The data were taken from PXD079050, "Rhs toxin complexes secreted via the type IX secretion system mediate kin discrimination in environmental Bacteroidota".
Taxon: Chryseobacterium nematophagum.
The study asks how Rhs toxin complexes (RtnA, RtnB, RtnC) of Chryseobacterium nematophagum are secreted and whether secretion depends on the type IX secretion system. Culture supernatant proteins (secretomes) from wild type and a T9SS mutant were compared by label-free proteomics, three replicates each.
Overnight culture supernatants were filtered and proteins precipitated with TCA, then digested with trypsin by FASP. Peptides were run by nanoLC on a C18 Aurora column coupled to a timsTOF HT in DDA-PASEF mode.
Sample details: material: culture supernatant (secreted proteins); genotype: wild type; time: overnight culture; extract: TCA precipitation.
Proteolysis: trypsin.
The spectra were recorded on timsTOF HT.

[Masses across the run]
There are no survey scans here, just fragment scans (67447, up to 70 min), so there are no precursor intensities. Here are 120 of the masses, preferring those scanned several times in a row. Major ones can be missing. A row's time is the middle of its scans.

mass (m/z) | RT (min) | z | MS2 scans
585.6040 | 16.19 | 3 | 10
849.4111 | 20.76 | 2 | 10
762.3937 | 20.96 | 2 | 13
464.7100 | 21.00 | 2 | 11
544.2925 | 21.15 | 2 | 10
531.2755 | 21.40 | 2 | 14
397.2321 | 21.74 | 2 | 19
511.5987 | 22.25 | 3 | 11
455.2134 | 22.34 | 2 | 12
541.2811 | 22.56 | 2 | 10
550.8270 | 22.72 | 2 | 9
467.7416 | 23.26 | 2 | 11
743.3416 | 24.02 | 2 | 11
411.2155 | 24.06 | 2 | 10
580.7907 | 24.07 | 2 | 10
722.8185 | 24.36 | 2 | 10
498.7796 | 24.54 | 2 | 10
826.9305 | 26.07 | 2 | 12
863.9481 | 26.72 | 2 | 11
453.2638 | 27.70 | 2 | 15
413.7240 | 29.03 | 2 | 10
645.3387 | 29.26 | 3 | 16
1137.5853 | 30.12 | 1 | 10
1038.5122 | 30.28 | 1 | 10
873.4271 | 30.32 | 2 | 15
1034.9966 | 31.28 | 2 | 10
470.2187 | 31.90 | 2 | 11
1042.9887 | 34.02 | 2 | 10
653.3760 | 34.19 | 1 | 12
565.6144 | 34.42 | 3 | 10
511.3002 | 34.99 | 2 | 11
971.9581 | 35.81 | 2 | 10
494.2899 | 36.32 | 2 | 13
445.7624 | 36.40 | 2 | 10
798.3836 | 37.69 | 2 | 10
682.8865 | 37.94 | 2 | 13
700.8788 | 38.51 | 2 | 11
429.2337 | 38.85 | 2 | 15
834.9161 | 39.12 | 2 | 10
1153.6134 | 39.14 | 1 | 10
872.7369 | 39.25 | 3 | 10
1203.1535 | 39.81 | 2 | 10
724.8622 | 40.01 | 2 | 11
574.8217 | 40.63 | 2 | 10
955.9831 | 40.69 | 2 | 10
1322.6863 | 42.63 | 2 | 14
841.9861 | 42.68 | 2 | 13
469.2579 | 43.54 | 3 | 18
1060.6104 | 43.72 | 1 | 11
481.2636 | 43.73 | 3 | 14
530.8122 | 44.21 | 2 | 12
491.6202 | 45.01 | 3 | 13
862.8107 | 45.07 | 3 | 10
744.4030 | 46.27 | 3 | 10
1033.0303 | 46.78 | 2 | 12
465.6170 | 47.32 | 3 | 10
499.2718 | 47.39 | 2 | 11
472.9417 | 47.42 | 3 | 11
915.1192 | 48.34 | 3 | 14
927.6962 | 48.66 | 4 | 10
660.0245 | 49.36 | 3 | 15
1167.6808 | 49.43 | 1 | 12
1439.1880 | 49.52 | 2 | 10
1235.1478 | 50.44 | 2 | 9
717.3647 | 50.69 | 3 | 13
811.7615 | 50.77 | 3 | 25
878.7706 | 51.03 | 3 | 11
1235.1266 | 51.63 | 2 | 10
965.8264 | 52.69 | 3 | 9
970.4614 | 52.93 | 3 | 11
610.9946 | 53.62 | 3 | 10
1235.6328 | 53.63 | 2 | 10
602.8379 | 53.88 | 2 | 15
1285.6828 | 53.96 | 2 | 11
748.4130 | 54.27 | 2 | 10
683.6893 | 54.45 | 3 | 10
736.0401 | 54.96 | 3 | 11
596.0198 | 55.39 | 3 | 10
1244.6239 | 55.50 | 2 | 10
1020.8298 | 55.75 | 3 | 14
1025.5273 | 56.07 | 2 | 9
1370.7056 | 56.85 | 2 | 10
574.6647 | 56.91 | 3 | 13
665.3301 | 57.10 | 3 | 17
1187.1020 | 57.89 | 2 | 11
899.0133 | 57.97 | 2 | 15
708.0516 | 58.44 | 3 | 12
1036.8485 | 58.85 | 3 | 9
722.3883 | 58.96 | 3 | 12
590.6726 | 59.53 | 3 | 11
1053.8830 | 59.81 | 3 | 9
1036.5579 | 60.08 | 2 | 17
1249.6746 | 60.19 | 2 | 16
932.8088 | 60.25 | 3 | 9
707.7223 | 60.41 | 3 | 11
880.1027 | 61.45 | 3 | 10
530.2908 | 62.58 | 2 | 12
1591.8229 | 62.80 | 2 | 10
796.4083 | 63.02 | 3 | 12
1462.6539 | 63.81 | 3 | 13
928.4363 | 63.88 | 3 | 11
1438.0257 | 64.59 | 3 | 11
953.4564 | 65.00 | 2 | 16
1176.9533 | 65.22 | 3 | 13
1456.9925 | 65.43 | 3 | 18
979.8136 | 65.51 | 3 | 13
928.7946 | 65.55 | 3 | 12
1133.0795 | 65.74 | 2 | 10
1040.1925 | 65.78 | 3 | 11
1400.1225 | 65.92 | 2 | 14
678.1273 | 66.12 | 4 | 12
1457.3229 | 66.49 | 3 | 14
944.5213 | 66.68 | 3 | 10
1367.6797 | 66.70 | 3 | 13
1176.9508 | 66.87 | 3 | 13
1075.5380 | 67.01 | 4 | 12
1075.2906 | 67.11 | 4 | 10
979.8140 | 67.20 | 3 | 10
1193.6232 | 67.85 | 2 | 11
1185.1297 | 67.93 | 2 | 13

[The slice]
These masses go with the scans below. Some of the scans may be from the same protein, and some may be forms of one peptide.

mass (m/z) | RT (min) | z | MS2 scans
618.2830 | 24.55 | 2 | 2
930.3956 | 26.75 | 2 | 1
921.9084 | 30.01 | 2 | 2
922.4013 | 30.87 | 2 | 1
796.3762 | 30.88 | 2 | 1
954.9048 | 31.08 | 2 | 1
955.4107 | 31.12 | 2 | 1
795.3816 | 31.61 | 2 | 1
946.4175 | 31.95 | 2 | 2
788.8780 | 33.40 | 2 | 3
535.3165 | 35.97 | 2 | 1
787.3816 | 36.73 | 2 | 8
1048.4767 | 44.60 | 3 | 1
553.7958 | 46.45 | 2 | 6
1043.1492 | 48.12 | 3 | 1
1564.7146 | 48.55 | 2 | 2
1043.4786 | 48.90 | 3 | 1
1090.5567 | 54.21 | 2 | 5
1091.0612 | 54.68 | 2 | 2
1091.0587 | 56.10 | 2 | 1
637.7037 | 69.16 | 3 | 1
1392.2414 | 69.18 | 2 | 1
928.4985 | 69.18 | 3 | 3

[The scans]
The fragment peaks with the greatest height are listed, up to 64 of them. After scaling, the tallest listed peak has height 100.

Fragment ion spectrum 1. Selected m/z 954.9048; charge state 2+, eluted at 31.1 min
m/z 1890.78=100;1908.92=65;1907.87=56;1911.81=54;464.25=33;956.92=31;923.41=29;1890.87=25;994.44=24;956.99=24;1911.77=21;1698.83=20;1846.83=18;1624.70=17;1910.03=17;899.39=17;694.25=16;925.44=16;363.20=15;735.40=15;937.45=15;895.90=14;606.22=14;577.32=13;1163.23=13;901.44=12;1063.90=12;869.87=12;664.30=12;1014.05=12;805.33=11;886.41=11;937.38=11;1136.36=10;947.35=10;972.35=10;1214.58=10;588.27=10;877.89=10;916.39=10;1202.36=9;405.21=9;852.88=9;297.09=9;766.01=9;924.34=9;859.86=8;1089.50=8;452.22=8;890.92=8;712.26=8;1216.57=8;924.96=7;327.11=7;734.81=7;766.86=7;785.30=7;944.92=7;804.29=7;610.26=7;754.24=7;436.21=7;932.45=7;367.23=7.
Sequences that fit: {"M(ox)GGGNN(deam)FYNSDGTLTSTR": "30%", "M(ox)GGGN(deam)NFYNSDGTLTSTR": "25%", "M(ox)GGGNNFYN(deam)SDGTLTSTR": "25%", "other": "20%"}
These differ only in where the modification sits.
From: Uncharacterized protein (D1632_03640, A0A3M7LEC0), if the peptide is right
Interpreted peaks for the first candidate: 363.20 y3; 464.25 y4; 577.32 y5; 735.40 y7; 937.45 y9; 1214.58 y11; 852.88 y16(2+); 972.35 b9

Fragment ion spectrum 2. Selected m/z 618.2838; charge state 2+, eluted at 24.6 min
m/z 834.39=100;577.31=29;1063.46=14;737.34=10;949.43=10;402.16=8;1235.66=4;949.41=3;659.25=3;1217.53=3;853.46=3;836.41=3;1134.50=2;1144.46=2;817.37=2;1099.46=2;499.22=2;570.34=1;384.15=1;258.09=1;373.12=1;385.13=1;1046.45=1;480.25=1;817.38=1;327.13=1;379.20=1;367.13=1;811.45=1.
Sequences that fit: {"TANDPC(cam)PTGFR": "99%"}
From: Uncharacterized protein (D1632_03640, A0A3M7LEC0)
Interpreted peaks: 379.20 y3; 480.25 y4; 577.31 y5; 737.34 y6; 834.39 y7; 949.43 y8; 1063.46 y9; 1134.50 y10; 402.16 b4; 499.22 b5; 659.25 b6; 817.37 y7-NH3; 1046.45 y9-NH3; 384.15 b4-H2O; 327.13 internal NDP; 373.12 internal DPC(cam)

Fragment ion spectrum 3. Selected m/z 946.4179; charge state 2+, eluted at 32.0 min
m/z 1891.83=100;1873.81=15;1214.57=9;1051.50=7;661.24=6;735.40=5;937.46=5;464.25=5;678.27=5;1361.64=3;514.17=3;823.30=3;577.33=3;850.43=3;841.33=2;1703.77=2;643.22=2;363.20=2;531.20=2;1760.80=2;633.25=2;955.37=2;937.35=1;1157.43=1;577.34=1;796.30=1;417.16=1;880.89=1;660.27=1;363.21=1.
Sequences that fit: {"MGGGNNFYNSDGTLTSTR": "99%"}
From: Uncharacterized protein (D1632_03640, A0A3M7LEC0)
Interpreted peaks: 363.20 y3; 464.25 y4; 577.33 y5; 735.40 y7; 850.43 y8; 937.46 y9; 1051.50 y10; 1214.57 y11; 1361.64 y12; 1703.77 y16; 1760.80 y17; 880.89 y17(2+); 417.16 b5; 531.20 b6; 678.27 b7; 841.33 b8; 955.37 b9; 1157.43 b11; 514.17 b6-NH3; 660.27 b7-H2O; 661.24 b7-NH3; 937.35 b9-H2O; 1891.83 parent

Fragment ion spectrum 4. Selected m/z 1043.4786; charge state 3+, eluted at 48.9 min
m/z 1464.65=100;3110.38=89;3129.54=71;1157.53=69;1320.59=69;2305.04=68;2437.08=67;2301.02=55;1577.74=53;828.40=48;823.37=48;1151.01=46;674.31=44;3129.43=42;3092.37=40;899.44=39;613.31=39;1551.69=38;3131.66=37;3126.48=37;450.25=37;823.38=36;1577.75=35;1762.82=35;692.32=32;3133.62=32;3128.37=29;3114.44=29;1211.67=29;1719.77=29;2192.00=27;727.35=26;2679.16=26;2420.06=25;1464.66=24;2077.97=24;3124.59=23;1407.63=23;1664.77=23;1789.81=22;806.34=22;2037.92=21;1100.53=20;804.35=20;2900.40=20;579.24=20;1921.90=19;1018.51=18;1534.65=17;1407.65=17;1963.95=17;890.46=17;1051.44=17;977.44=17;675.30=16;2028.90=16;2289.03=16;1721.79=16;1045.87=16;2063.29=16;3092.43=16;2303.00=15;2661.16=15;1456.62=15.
Sequences that fit: {"AEYNTLMNNN(deam)SLGQIGSYGSNATNYGFAR": "60%", "AEYNTLMNNNSLGQIGSYGSNATNYGFAR isolated at M+1": "10%", "AEYNTLMNN(deam)NSLGQIGSYGSNATNYGFAR": "10%", "AEYNTLMNNNSLGQ(deam)IGSYGSNATNYGFAR": "10%"}
From: Uncharacterized protein (D1632_03640, A0A3M7LEC0)
Interpreted peaks for the first candidate: 450.25 y4; 613.31 y5; 727.35 y6; 828.40 y7; 899.44 y8; 1100.53 y10; 1157.53 y11; 1320.59 y12; 1407.63 y13; 1464.65 y14; 1577.74 y15; 1762.82 y17; 2077.97 y20; 2192.00 y21; 2437.08 y23; 1464.66 y27(2+); 579.24 b5; 692.32 b6; 823.37 b7; 1051.44 b9; 1551.69 b14; 1664.77 b15; 1721.79 b16; 2028.90 b19; 2301.02 b22; 2679.16 b25; 2289.03 y22-NH3; 2420.06 y23-NH3; 674.31 b6-H2O; 675.30 b6-NH3; 806.34 b7-NH3; 1534.65 b14-NH3; 2661.16 b25-H2O

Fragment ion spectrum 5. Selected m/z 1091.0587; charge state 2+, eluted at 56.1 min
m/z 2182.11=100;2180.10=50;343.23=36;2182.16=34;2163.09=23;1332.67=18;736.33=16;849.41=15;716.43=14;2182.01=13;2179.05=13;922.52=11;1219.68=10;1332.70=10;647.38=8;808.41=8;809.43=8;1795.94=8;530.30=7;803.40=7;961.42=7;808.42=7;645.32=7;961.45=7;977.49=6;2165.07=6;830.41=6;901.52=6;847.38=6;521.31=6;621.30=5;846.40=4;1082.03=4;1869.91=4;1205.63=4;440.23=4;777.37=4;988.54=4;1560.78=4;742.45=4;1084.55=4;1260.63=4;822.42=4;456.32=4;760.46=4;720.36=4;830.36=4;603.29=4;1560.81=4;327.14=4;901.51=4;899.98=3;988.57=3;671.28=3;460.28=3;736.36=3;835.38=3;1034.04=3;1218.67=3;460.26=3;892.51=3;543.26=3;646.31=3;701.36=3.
Sequences that fit: {"AWSLYN(deam)IGADTSANPYIPVK": "90%"}
From: Uncharacterized protein (D1632_03640, A0A3M7LEC0)
Interpreted peaks: 343.23 y3; 456.32 y4; 716.43 y6; 901.52 y8; 988.54 y9; 1332.67 y13; 1560.78 y15; 621.30 b5; 736.33 b6; 849.41 b7; 327.14 b3-H2O; 440.23 b4-H2O; 603.29 b5-H2O; 1082.03 parent-H2O(2+)

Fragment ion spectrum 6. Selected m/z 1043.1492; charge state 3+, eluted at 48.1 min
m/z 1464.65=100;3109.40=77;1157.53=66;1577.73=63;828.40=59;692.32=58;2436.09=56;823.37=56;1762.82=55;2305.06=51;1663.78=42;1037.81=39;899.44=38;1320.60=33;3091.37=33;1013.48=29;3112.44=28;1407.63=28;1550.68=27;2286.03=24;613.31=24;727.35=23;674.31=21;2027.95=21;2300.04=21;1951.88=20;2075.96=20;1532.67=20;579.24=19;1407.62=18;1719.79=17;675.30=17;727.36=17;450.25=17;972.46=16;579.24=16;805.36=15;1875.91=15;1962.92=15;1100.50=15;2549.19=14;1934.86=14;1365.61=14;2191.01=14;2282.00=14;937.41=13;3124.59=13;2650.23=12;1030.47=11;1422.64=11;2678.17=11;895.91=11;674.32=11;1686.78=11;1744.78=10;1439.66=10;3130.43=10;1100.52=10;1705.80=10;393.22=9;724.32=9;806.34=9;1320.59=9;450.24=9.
Sequences that fit: {"AEYNTLMNNNSLGQIGSYGSNATNYGFAR": "99%"}
From: Uncharacterized protein (D1632_03640, A0A3M7LEC0)
Interpreted peaks: 393.22 y3; 450.25 y4; 613.31 y5; 727.35 y6; 828.40 y7; 899.44 y8; 1013.48 y9; 1100.52 y10; 1157.53 y11; 1320.60 y12; 1407.63 y13; 1464.65 y14; 1577.73 y15; 1705.80 y16; 1762.82 y17; 1875.91 y18; 1962.92 y19; 2191.01 y21; 2305.06 y22; 2436.09 y23; 2549.19 y24; 2650.23 y25; 579.24 b5; 692.32 b6; 823.37 b7; 937.41 b8; 1365.61 b12; 1422.64 b13; 1550.68 b14; 1663.78 b15; 2300.04 b22; 2678.17 b25; 724.32 y14-NH3(2+); 1744.78 y17-H2O; 1030.47 y20-NH3(2+); 674.31 b6-H2O; 675.30 b6-NH3; 805.36 b7-H2O; 806.34 b7-NH3; 1532.67 b14-H2O; 2282.00 b22-H2O

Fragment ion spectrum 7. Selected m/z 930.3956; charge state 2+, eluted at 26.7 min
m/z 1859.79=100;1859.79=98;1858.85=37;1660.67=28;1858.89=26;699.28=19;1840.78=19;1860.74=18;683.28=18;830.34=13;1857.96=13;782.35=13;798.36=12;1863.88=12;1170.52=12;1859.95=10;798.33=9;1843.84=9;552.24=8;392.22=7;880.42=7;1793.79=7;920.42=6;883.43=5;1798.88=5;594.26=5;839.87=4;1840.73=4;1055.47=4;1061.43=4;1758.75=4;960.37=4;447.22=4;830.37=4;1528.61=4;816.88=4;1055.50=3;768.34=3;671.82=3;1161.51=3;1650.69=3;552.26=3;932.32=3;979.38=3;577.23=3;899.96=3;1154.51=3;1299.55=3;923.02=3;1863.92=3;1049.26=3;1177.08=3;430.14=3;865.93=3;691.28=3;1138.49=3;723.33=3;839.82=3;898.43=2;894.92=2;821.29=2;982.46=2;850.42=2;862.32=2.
Sequences that fit: {"TVMNDQ(deam)DGTVVM(ox)C(cam)GSTK": "75%", "TVMN(deam)DQDGTVVM(ox)C(cam)GSTK": "15%"}
These differ only in where the modification sits.
From: Uncharacterized protein (D1632_03640, A0A3M7LEC0)
Interpreted peaks for the first candidate: 392.22 y4; 552.24 y5; 699.28 y6; 798.36 y7; 1055.47 y10; 1170.52 y11; 1299.55 y12; 1528.61 y14; 830.34 y15(2+); 1758.75 y16; 862.32 b8; 1161.51 b11; 1859.79 parent

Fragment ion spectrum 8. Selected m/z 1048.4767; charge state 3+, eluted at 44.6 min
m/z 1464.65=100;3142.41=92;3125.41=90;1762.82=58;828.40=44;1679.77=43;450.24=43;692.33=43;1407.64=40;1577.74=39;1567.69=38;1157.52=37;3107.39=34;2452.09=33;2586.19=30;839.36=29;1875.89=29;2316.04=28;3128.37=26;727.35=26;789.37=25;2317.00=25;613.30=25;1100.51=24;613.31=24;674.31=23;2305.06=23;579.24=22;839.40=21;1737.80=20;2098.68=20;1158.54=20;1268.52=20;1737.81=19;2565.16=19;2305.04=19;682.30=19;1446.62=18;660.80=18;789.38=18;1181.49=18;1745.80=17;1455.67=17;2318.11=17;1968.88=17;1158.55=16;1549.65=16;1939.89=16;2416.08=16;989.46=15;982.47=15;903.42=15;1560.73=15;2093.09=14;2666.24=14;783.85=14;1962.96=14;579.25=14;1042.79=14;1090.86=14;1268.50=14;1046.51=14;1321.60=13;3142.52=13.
Relative to scan 6, the neutral mass is about 15.98 Da heavier. Shared peaks include that scan's y11, y13, y14, y15, y17, y18, y19 and y22. Moved by the same mass: scan 6's b7 to 839.36, b15 to 1679.77, b22 to 2316.04, y23 to 2452.09, y24 to 2565.16.
Sequences that fit: {"AEYNTLM(ox)NNNSLGQIGSYGSNATNYGFAR": "99%"}
From: Uncharacterized protein (D1632_03640, A0A3M7LEC0)
Interpreted peaks: 450.24 y4; 613.31 y5; 727.35 y6; 828.40 y7; 1100.51 y10; 1157.52 y11; 660.80 y12(2+); 1407.64 y13; 1464.65 y14; 1577.74 y15; 789.37 y15(2+); 1762.82 y17; 1875.89 y18; 1962.96 y19; 2305.06 y22; 2452.09 y23; 2565.16 y24; 2666.24 y25; 579.24 b5; 692.33 b6; 839.36 b7; 1181.49 b10; 1268.52 b11; 1679.77 b15; 2316.04 b22; 1446.62 y14-H2O; 1560.73 y15-NH3; 1745.80 y17-NH3; 674.31 b6-H2O; 1549.65 b14-NH3; 1968.88 b18-H2O; 1042.79 parent-NH3(3+)

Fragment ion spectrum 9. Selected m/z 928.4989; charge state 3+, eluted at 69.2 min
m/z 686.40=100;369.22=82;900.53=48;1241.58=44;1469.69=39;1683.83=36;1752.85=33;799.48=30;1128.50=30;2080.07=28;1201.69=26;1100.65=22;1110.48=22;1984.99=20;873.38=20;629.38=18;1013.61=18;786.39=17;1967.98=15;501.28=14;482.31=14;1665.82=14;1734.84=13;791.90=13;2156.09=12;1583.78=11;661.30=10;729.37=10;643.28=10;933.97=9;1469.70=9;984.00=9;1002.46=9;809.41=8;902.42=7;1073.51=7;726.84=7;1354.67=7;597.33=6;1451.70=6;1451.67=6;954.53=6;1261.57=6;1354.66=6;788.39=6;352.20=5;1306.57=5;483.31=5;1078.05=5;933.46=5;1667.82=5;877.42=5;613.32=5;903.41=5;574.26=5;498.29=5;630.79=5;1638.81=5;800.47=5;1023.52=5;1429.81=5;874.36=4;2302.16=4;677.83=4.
Sequences that fit: {"IGMGTNSPDPSALLDLTSLTLGFLPPR": "50%", "IGMGTNSPDPSAILDLTSLTLGFLPPR": "50%"}
Leucine and isoleucine cannot be told apart here.
From: Uncharacterized protein (D1632_03640, A0A3M7LEC0)
Interpreted peaks for the first candidate: 369.22 y3; 482.31 y4; 629.38 y5; 686.40 y6; 799.48 y7; 900.53 y8; 1013.61 y9; 1100.65 y10; 1201.69 y11; 1429.81 y13; 574.26 b6; 661.30 b7; 873.38 b9; 1128.50 b12; 1241.58 b13; 1354.67 b14; 1469.69 b15; 1683.83 b17; 1984.99 b20; 2302.16 b23; 352.20 y3-NH3; 643.28 b7-H2O; 1110.48 b12-H2O; 1665.82 b17-H2O; 1752.85 b18-H2O; 2080.07 b21-H2O; 597.33 internal PSALLD

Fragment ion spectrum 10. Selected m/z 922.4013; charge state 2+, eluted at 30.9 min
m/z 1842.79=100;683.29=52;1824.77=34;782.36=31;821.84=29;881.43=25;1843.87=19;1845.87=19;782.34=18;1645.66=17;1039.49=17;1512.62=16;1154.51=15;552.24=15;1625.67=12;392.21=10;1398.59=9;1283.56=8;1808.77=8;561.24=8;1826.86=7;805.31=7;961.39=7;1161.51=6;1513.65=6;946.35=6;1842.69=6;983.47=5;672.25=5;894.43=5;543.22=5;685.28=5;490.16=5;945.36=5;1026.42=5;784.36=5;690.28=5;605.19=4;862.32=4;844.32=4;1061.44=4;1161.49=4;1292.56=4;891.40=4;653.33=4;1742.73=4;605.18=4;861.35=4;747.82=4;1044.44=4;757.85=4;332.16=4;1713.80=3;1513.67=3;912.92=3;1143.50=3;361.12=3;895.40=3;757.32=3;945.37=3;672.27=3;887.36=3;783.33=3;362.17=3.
Sequences that fit: {"TVMNDQ(deam)DGTVVMC(cam)GSTK": "99%"}
From: Uncharacterized protein (D1632_03640, A0A3M7LEC0)
Interpreted peaks: 392.21 y4; 552.24 y5; 683.29 y6; 782.36 y7; 881.43 y8; 1039.49 y10; 1154.51 y11; 1283.56 y12; 1398.59 y13; 1512.62 y14; 1742.73 y16; 332.16 b3; 561.24 b5; 690.28 b6; 805.31 b7; 862.32 b8; 1161.51 b11; 1292.56 b12; 747.82 y14-H2O(2+); 1625.67 y15-H2O; 543.22 b5-H2O; 672.27 b6-H2O; 844.32 b8-H2O; 945.36 b9-H2O; 946.35 b9-NH3; 1044.44 b10-H2O; 1143.50 b11-H2O; 361.12 internal MND; 490.16 internal MNDQ(deam)

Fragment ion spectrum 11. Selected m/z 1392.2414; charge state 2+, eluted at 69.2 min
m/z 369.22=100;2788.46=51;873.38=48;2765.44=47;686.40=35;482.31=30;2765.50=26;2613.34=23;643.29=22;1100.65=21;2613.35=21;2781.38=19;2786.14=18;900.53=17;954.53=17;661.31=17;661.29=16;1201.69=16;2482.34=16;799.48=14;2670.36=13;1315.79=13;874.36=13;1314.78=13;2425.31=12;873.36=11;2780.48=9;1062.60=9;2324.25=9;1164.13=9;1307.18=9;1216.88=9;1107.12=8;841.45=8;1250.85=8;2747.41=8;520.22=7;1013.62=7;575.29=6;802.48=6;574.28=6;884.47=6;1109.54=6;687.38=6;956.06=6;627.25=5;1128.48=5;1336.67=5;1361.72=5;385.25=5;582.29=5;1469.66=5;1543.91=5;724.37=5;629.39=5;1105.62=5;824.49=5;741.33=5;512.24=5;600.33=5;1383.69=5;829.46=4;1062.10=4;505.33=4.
Sequences that fit: {"IGMGTNSPDPSALLDLTSLTLGFLPPR": "50%", "IGMGTNSPDPSAILDLTSLTLGFLPPR": "50%"}
Leucine and isoleucine cannot be told apart here.
From: Uncharacterized protein (D1632_03640, A0A3M7LEC0)
Interpreted peaks for the first candidate: 369.22 y3; 482.31 y4; 629.39 y5; 686.40 y6; 799.48 y7; 900.53 y8; 1013.62 y9; 1100.65 y10; 1201.69 y11; 1314.78 y12; 956.06 y18(2+); 1062.10 y20(2+); 1105.62 y21(2+); 2324.25 y22; 2425.31 y23; 2482.34 y24; 2613.35 y25; 1307.18 y25(2+); 2670.36 y26; 661.29 b7; 873.38 b9; 1128.48 b12; 643.29 b7-H2O; 741.33 b8-NH3; 1336.67 b14-H2O; 1062.60 y20(2+) 13C; 1315.79 y12 13C

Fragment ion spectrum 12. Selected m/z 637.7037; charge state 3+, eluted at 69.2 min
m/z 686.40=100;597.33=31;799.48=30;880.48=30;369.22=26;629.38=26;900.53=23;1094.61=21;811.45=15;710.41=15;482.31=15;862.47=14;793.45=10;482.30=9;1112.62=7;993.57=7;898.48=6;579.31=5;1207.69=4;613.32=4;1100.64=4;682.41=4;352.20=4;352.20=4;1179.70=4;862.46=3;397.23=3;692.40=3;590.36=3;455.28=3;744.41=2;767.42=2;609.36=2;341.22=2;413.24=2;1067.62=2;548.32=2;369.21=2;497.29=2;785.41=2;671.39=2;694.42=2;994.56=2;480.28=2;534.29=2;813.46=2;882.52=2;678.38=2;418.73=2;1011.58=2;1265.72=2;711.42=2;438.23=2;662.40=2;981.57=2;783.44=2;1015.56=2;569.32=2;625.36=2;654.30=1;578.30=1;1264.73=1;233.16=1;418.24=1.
Sequences that fit: {"PSALLDLTSLTLGFLPPR": "80%", "PSAILDLTSLTLGFLPPR": "15%"}
Leucine and isoleucine cannot be told apart here.
From: Uncharacterized protein (D1632_03640, A0A3M7LEC0)
Interpreted peaks for the first candidate: 369.22 y3; 482.31 y4; 629.38 y5; 686.40 y6; 799.48 y7; 900.53 y8; 1100.64 y10; 369.21 b4; 482.30 b5; 597.33 b6; 710.41 b7; 811.45 b8; 898.48 b9; 1011.58 b10; 1112.62 b11; 352.20 y3-NH3; 882.52 y8-H2O; 579.31 b6-H2O; 692.40 b7-H2O; 793.45 b8-H2O; 880.48 b9-H2O; 993.57 b10-H2O; 1094.61 b11-H2O; 1207.69 b12-H2O; 1264.73 b13-H2O; 341.22 a4; 682.41 a7; 413.24 internal ALLD; 455.28 internal LLDL

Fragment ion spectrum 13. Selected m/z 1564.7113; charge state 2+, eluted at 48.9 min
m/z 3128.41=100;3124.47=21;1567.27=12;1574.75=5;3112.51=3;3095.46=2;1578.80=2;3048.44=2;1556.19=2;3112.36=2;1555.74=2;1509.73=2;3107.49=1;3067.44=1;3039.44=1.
Sequences that fit: {"AEYNTLMNNNSLGQ(deam)IGSYGSNATNYGFAR": "10%", "AEYNTLMNNNSLGQIGSYGSNATNYGFAR isolated at M+1": "10%", "AEYN(deam)TLMNNNSLGQIGSYGSNATNYGFAR": "5%", "AEYNTLMNNN(deam)SLGQIGSYGSNATNYGFAR": "5%", "other": "70%"}
From: Uncharacterized protein (D1632_03640, A0A3M7LEC0), if the peptide is right
Interpreted peaks for the first candidate: 1556.19 parent-NH3(2+); 3128.41 parent

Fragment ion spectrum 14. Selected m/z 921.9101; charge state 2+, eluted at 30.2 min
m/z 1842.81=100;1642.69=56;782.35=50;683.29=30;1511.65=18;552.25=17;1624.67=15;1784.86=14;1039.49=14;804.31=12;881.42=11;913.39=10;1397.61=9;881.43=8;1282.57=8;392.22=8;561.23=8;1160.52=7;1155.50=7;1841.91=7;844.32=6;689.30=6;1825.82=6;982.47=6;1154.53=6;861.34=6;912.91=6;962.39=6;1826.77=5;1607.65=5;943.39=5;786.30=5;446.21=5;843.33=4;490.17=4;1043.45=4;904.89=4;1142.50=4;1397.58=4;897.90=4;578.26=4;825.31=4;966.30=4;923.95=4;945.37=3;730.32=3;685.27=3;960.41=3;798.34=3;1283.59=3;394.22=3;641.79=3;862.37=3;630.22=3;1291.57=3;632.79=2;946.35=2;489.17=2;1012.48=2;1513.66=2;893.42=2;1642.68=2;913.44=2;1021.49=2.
Compared with scan 10, the neutral mass is about 0.98 Da lighter. Shared peaks include scan 10's b5, y4, y5, y6, y7, y8, y10 and y11. Shifted by that mass: scan 10's b6 to 689.30, b7 to 804.31, b8 to 861.34, b11 to 1160.52, b12 to 1291.57.
Sequences that fit: {"TVMNDQDGTVVMC(cam)GSTK": "99%"}
From: Uncharacterized protein (D1632_03640, A0A3M7LEC0)
Interpreted peaks: 392.22 y4; 552.25 y5; 683.29 y6; 782.35 y7; 881.42 y8; 982.47 y9; 1039.49 y10; 1154.53 y11; 1282.57 y12; 641.79 y12(2+); 1397.61 y13; 1511.65 y14; 1642.69 y15; 446.21 b4; 561.23 b5; 689.30 b6; 804.31 b7; 861.34 b8; 962.39 b9; 1160.52 b11; 1291.57 b12; 1021.49 y10-H2O; 632.79 y12-H2O(2+); 1624.67 y15-H2O; 862.37 y16-H2O(2+); 786.30 b7-H2O; 843.33 b8-H2O; 844.32 b8-NH3; 945.37 b9-NH3; 1043.45 b10-H2O; 1142.50 b11-H2O; 912.91 parent-H2O(2+); 913.39 parent-NH3(2+); 1842.81 parent

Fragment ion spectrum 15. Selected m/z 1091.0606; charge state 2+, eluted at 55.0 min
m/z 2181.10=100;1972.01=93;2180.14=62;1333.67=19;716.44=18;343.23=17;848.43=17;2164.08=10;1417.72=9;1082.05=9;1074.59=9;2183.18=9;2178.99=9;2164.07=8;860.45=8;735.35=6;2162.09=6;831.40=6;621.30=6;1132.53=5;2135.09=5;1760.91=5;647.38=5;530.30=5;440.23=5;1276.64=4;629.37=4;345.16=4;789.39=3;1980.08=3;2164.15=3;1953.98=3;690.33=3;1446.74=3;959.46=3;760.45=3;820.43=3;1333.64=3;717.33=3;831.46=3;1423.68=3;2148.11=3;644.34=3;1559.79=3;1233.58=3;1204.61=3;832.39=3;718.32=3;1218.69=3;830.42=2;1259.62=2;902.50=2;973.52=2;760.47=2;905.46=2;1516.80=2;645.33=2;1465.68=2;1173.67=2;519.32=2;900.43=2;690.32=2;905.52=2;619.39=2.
The same precursor as scan 5. A modification may sit on another residue here, which would move the fragments between the two sites. Recurring here: that scan's b5, y3 and y6.
Sequences that fit: {"AWSLYNIGADTSAN(deam)PYIPVK": "99%"}
From: Uncharacterized protein (D1632_03640, A0A3M7LEC0)
Interpreted peaks: 343.23 y3; 619.39 y5; 716.44 y6; 831.46 y7; 902.50 y8; 1276.64 y12; 1333.67 y13; 1446.74 y14; 345.16 b3; 621.30 b5; 735.35 b6; 848.43 b7; 905.46 b8; 1465.68 b14; 1259.62 y12-NH3; 440.23 b4-H2O; 717.33 b6-H2O; 718.32 b6-NH3; 830.42 b7-H2O; 831.40 b7-NH3; 959.46 b9-NH3; 820.43 a7; 1082.05 parent-H2O(2+); 2181.10 parent

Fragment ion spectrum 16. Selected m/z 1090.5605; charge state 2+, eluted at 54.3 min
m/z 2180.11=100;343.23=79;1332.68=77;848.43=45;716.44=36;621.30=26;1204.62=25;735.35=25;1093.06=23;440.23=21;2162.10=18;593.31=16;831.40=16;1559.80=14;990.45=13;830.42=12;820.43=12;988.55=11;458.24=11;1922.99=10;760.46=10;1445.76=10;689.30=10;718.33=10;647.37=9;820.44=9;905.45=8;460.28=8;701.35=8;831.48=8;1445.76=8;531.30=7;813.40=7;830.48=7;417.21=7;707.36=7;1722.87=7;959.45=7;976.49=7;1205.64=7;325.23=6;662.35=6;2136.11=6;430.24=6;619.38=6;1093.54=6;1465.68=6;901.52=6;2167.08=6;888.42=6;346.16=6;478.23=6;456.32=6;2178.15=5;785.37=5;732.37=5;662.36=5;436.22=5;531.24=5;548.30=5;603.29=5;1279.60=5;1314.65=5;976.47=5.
Against scan 5, this peptide measures about 1.00 Da lighter. Recurring here: scan 5's b5, y3, y4, y6, y8, y9 and y13. Shifted by that mass: that scan's b6 to 735.35, b7 to 848.43, y15 to 1559.80.
Sequences that fit: {"AWSLYNIGADTSANPYIPVK": "99%"}
From: Uncharacterized protein (D1632_03640, A0A3M7LEC0)
Interpreted peaks: 343.23 y3; 456.32 y4; 619.38 y5; 716.44 y6; 830.48 y7; 901.52 y8; 988.55 y9; 1204.62 y11; 1332.68 y13; 1445.76 y14; 1559.80 y15; 1722.87 y16; 1922.99 y18; 458.24 b4; 621.30 b5; 735.35 b6; 848.43 b7; 905.45 b8; 976.49 b9; 1279.60 b12; 325.23 y3-H2O; 440.23 b4-H2O; 603.29 b5-H2O; 718.33 b6-NH3; 830.42 b7-H2O; 831.40 b7-NH3; 888.42 b8-NH3; 593.31 a5; 707.36 a6; 820.44 a7; 2180.11 parent; 478.23 internal SLYN; 831.48 y7 13C

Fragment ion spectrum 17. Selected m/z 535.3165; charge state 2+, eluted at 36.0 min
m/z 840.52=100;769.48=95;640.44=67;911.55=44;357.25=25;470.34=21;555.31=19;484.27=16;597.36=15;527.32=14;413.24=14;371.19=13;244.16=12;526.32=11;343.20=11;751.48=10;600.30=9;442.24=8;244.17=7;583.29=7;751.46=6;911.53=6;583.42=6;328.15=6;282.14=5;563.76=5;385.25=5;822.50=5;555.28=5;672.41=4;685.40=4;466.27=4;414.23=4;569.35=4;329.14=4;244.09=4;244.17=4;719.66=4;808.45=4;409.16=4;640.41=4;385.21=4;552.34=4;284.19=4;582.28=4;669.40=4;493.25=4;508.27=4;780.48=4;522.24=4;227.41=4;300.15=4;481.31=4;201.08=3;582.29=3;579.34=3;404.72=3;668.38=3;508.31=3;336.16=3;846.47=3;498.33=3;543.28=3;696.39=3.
Sequences that fit: {"GTAAEGLILPK": "99%"}
From: Uncharacterized protein (D1632_03640, A0A3M7LEC0)
Interpreted peaks: 244.16 y2; 357.25 y3; 470.34 y4; 583.42 y5; 640.44 y6; 769.48 y7; 385.25 y7(2+); 840.52 y8; 911.55 y9; 600.30 b7; 751.48 y7-H2O; 822.50 y8-H2O; 582.29 b7-H2O; 808.45 b9-H2O; 282.14 internal EGL-H2O; 284.19 internal GLI; 300.15 internal EGL; 329.14 internal AAEG; 371.19 internal AEGL; 413.24 internal EGLI

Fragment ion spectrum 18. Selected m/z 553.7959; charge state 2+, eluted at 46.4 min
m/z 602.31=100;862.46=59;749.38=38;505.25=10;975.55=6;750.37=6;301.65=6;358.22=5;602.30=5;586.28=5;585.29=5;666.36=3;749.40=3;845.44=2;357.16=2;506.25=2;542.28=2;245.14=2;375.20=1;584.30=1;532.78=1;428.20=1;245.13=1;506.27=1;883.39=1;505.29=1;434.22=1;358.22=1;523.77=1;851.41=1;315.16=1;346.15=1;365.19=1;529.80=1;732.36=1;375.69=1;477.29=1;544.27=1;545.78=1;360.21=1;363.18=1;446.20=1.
Sequences that fit: {"MIIFPAAGMR": "99%"}
From: Uncharacterized protein (D1632_03640, A0A3M7LEC0)
Interpreted peaks: 363.18 y3; 434.22 y4; 505.25 y5; 602.31 y6; 301.65 y6(2+); 749.38 y7; 375.20 y7(2+); 862.46 y8; 975.55 y9; 245.13 b2; 358.22 b3; 505.29 b4; 346.15 y3-NH3; 585.29 y6-NH3; 732.36 y7-NH3; 845.44 y8-NH3; 477.29 a4

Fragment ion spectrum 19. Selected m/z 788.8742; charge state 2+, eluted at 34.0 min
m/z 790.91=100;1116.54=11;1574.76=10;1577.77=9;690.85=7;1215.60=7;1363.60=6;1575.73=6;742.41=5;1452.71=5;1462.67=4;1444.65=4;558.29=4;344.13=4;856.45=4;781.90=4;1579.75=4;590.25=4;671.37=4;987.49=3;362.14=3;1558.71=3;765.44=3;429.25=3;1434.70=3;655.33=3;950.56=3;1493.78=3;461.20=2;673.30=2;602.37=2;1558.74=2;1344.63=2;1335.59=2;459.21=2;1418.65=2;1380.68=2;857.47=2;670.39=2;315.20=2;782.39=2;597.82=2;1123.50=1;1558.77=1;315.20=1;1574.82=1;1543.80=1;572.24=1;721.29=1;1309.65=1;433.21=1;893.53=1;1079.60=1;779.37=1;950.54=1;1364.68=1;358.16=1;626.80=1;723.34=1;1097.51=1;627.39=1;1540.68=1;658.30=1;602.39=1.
Sequences that fit: {"MTEVQ(deam)MNAIQ(deam)NPAK": "95%"}
From: a variant or close relative of Uncharacterized protein (D1632_03640, A0A3M7LEC0)
Interpreted peaks: 315.20 y3; 429.25 y4; 558.29 y5; 671.37 y6; 742.41 y7; 856.45 y8; 987.49 y9; 1116.54 y10; 1215.60 y11; 1344.63 y12; 723.34 y13(2+); 362.14 b3; 461.20 b4; 590.25 b5; 721.29 b6; 344.13 b3-H2O; 572.24 b5-H2O; 433.21 a4; 459.21 internal TEVQ(deam)

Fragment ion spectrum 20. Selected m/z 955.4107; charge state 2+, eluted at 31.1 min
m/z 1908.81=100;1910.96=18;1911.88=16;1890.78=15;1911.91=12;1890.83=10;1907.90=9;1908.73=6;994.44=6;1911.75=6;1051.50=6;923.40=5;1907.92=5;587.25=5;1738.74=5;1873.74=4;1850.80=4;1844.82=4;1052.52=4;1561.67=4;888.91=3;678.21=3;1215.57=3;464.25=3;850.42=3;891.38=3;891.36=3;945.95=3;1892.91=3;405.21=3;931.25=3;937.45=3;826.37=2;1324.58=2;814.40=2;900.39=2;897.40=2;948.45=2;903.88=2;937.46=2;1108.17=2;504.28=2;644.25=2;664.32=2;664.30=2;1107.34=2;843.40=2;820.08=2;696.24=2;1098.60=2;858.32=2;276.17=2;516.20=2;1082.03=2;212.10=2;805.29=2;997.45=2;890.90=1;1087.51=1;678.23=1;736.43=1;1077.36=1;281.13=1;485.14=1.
Sequences that fit: {"M(ox)GGGN(deam)NFYNSDGTLTSTR isolated at M+1": "40%", "M(ox)GGGN(deam)N(deam)FYNSDGTLTSTR": "5%", "other": "55%"}
From: Uncharacterized protein (D1632_03640, A0A3M7LEC0), if the peptide is right
Interpreted peaks for the first candidate: 276.17 y2; 464.25 y4; 850.42 y8; 937.46 y9; 1051.50 y10; 858.32 b8; 678.21 b7-NH3; 1908.81 parent

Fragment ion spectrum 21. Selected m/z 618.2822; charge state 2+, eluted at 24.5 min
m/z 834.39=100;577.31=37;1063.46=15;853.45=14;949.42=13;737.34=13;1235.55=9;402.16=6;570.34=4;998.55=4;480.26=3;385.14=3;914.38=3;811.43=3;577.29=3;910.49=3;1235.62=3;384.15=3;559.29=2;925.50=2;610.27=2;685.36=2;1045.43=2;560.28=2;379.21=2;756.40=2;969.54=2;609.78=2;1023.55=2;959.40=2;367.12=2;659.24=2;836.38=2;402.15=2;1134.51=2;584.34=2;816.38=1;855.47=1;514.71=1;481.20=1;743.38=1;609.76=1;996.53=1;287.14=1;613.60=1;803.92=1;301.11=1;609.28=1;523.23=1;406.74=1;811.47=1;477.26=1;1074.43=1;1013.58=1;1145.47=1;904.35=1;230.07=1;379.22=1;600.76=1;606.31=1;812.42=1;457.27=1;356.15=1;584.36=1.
Same precursor as scan 2 and at about the same time. The peaks in common include that scan's y3, y4, y5, y6, y7, y8, y9 and y10.
Sequences that fit: {"TANDPC(cam)PTGFR": "99%"}
From: Uncharacterized protein (D1632_03640, A0A3M7LEC0)
Interpreted peaks: 379.21 y3; 480.26 y4; 577.31 y5; 737.34 y6; 834.39 y7; 949.42 y8; 1063.46 y9; 1134.51 y10; 287.14 b3; 402.16 b4; 659.24 b6; 914.38 b9; 559.29 y5-H2O; 560.28 y5-NH3; 816.38 y7-H2O; 523.23 y9-H2O(2+); 384.15 b4-H2O; 385.14 b4-NH3; 481.20 b5-H2O; 609.28 parent-H2O(2+); 609.76 parent-NH3(2+); 1235.55 parent; 301.11 internal AND; 609.78 parent-H2O(2+) 13C

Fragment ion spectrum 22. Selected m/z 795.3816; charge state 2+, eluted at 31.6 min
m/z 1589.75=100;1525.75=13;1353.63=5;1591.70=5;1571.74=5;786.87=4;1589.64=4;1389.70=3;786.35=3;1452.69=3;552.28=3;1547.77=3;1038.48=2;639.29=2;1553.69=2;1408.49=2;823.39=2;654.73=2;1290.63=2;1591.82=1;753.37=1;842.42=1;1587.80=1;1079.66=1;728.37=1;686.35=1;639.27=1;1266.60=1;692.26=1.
Sequences that fit: {"HVSLDGNNLGFM(ox)GGR": "90%"}
From: Uncharacterized protein (D1632_03640, A0A3M7LEC0)
Interpreted peaks: 753.37 y7; 1038.48 y10; 1266.60 y12; 1353.63 y13; 1452.69 y14; 552.28 b5; 786.87 parent-NH3(2+); 1589.75 parent

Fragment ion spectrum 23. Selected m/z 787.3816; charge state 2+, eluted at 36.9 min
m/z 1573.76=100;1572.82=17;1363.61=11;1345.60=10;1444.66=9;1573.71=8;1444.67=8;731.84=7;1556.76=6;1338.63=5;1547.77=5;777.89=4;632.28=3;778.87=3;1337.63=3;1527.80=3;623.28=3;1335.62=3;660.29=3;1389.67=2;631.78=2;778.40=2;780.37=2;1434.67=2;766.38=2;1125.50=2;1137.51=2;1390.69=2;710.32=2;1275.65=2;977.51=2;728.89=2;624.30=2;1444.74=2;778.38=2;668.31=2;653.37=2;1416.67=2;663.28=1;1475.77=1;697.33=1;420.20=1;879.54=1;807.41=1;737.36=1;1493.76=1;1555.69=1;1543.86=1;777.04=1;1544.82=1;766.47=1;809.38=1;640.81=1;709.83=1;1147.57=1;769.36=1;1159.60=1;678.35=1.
Sequences that fit: {"HVSLDGNNLGFMGGR": "90%"}
From: Uncharacterized protein (D1632_03640, A0A3M7LEC0)
Interpreted peaks: 420.20 y4; 624.30 y6; 1137.51 y11; 1337.63 y13; 778.38 parent-H2O(2+); 778.87 parent-NH3(2+); 1573.76 parent

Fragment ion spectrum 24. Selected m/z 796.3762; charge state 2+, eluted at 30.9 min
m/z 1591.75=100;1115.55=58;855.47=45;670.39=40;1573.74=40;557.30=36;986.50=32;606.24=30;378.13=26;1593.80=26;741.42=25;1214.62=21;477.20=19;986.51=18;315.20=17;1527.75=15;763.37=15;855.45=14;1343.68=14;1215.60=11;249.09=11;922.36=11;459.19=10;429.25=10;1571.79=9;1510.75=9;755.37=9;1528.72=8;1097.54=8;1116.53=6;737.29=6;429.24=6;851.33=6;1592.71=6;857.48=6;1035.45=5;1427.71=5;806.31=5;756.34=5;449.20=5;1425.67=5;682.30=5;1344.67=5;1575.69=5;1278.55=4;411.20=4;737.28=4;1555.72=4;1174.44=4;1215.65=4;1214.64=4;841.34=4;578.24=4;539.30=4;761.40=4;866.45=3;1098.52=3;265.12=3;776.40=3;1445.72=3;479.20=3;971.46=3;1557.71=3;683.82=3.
Sequences that fit: {"M(ox)TEVEMNAIQNPAK": "99%"}
From: Uncharacterized protein (D1632_03640, A0A3M7LEC0)
Interpreted peaks: 315.20 y3; 429.25 y4; 557.30 y5; 670.39 y6; 741.42 y7; 855.47 y8; 986.50 y9; 1115.55 y10; 1214.62 y11; 249.09 b2; 378.13 b3; 477.20 b4; 606.24 b5; 737.28 b6; 851.33 b7; 922.36 b8; 1035.45 b9; 1097.54 y10-H2O; 1098.52 y10-NH3; 459.19 b4-H2O; 449.20 a4; 1591.75 parent; 411.20 internal QNPA

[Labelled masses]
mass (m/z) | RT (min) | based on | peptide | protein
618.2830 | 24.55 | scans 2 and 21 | TANDPC(cam)PTGFR | Uncharacterized protein (A0A3M7LEC0)
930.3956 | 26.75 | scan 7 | TVMNDQ(deam)DGTVVM(ox)C(cam)GSTK (site uncertain) | Uncharacterized protein (A0A3M7LEC0)
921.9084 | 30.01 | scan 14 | TVMNDQDGTVVMC(cam)GSTK | Uncharacterized protein (A0A3M7LEC0)
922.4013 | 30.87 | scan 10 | TVMNDQ(deam)DGTVVMC(cam)GSTK | Uncharacterized protein (A0A3M7LEC0)
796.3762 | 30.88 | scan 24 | M(ox)TEVEMNAIQNPAK | Uncharacterized protein (A0A3M7LEC0)
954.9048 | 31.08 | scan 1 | M(ox)GGGNN(deam)FYNSDGTLTSTR (only a guess) | Uncharacterized protein (A0A3M7LEC0), if the peptide is right
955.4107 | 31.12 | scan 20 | M(ox)GGGN(deam)NFYNSDGTLTSTR isolated at M+1 (only a guess) | Uncharacterized protein (A0A3M7LEC0), if the peptide is right
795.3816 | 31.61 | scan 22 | HVSLDGNNLGFM(ox)GGR | Uncharacterized protein (A0A3M7LEC0)
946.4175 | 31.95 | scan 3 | MGGGNNFYNSDGTLTSTR | Uncharacterized protein (A0A3M7LEC0)
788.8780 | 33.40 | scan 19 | MTEVQ(deam)MNAIQ(deam)NPAK | a variant or close relative of Uncharacterized protein (A0A3M7LEC0)
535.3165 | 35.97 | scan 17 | GTAAEGLILPK | Uncharacterized protein (A0A3M7LEC0)
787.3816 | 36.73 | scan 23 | HVSLDGNNLGFMGGR | Uncharacterized protein (A0A3M7LEC0)
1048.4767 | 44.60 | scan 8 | AEYNTLM(ox)NNNSLGQIGSYGSNATNYGFAR | Uncharacterized protein (A0A3M7LEC0)
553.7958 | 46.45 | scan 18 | MIIFPAAGMR | Uncharacterized protein (A0A3M7LEC0)
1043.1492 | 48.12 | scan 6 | AEYNTLMNNNSLGQIGSYGSNATNYGFAR | Uncharacterized protein (A0A3M7LEC0)
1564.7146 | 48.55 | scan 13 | AEYNTLMNNNSLGQ(deam)IGSYGSNATNYGFAR (only a guess) | Uncharacterized protein (A0A3M7LEC0), if the peptide is right
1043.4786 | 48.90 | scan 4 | AEYNTLMNNN(deam)SLGQIGSYGSNATNYGFAR (modification uncertain) | Uncharacterized protein (A0A3M7LEC0)
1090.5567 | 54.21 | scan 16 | AWSLYNIGADTSANPYIPVK | Uncharacterized protein (A0A3M7LEC0)
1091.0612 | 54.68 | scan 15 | AWSLYNIGADTSAN(deam)PYIPVK | Uncharacterized protein (A0A3M7LEC0)
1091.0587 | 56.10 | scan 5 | AWSLYN(deam)IGADTSANPYIPVK | Uncharacterized protein (A0A3M7LEC0)
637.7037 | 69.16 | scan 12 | PSALLDLTSLTLGFLPPR (I or L uncertain) | Uncharacterized protein (A0A3M7LEC0)
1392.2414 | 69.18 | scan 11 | IGMGTNSPDPSALLDLTSLTLGFLPPR (I or L uncertain) | Uncharacterized protein (A0A3M7LEC0)
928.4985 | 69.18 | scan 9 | IGMGTNSPDPSALLDLTSLTLGFLPPR (I or L uncertain) | Uncharacterized protein (A0A3M7LEC0)

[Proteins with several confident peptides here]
- Scans 2, 3, 4, 5, 6, 7, 8, 9, 10, 11, 12, 14, 15, 16, 17, 18, 19, 21, 22, 23 and 24: 12 peptides of Uncharacterized protein (D1632_03640, A0A3M7LEC0) or of its close relatives. Scans 1, 13 and 20 may belong here too.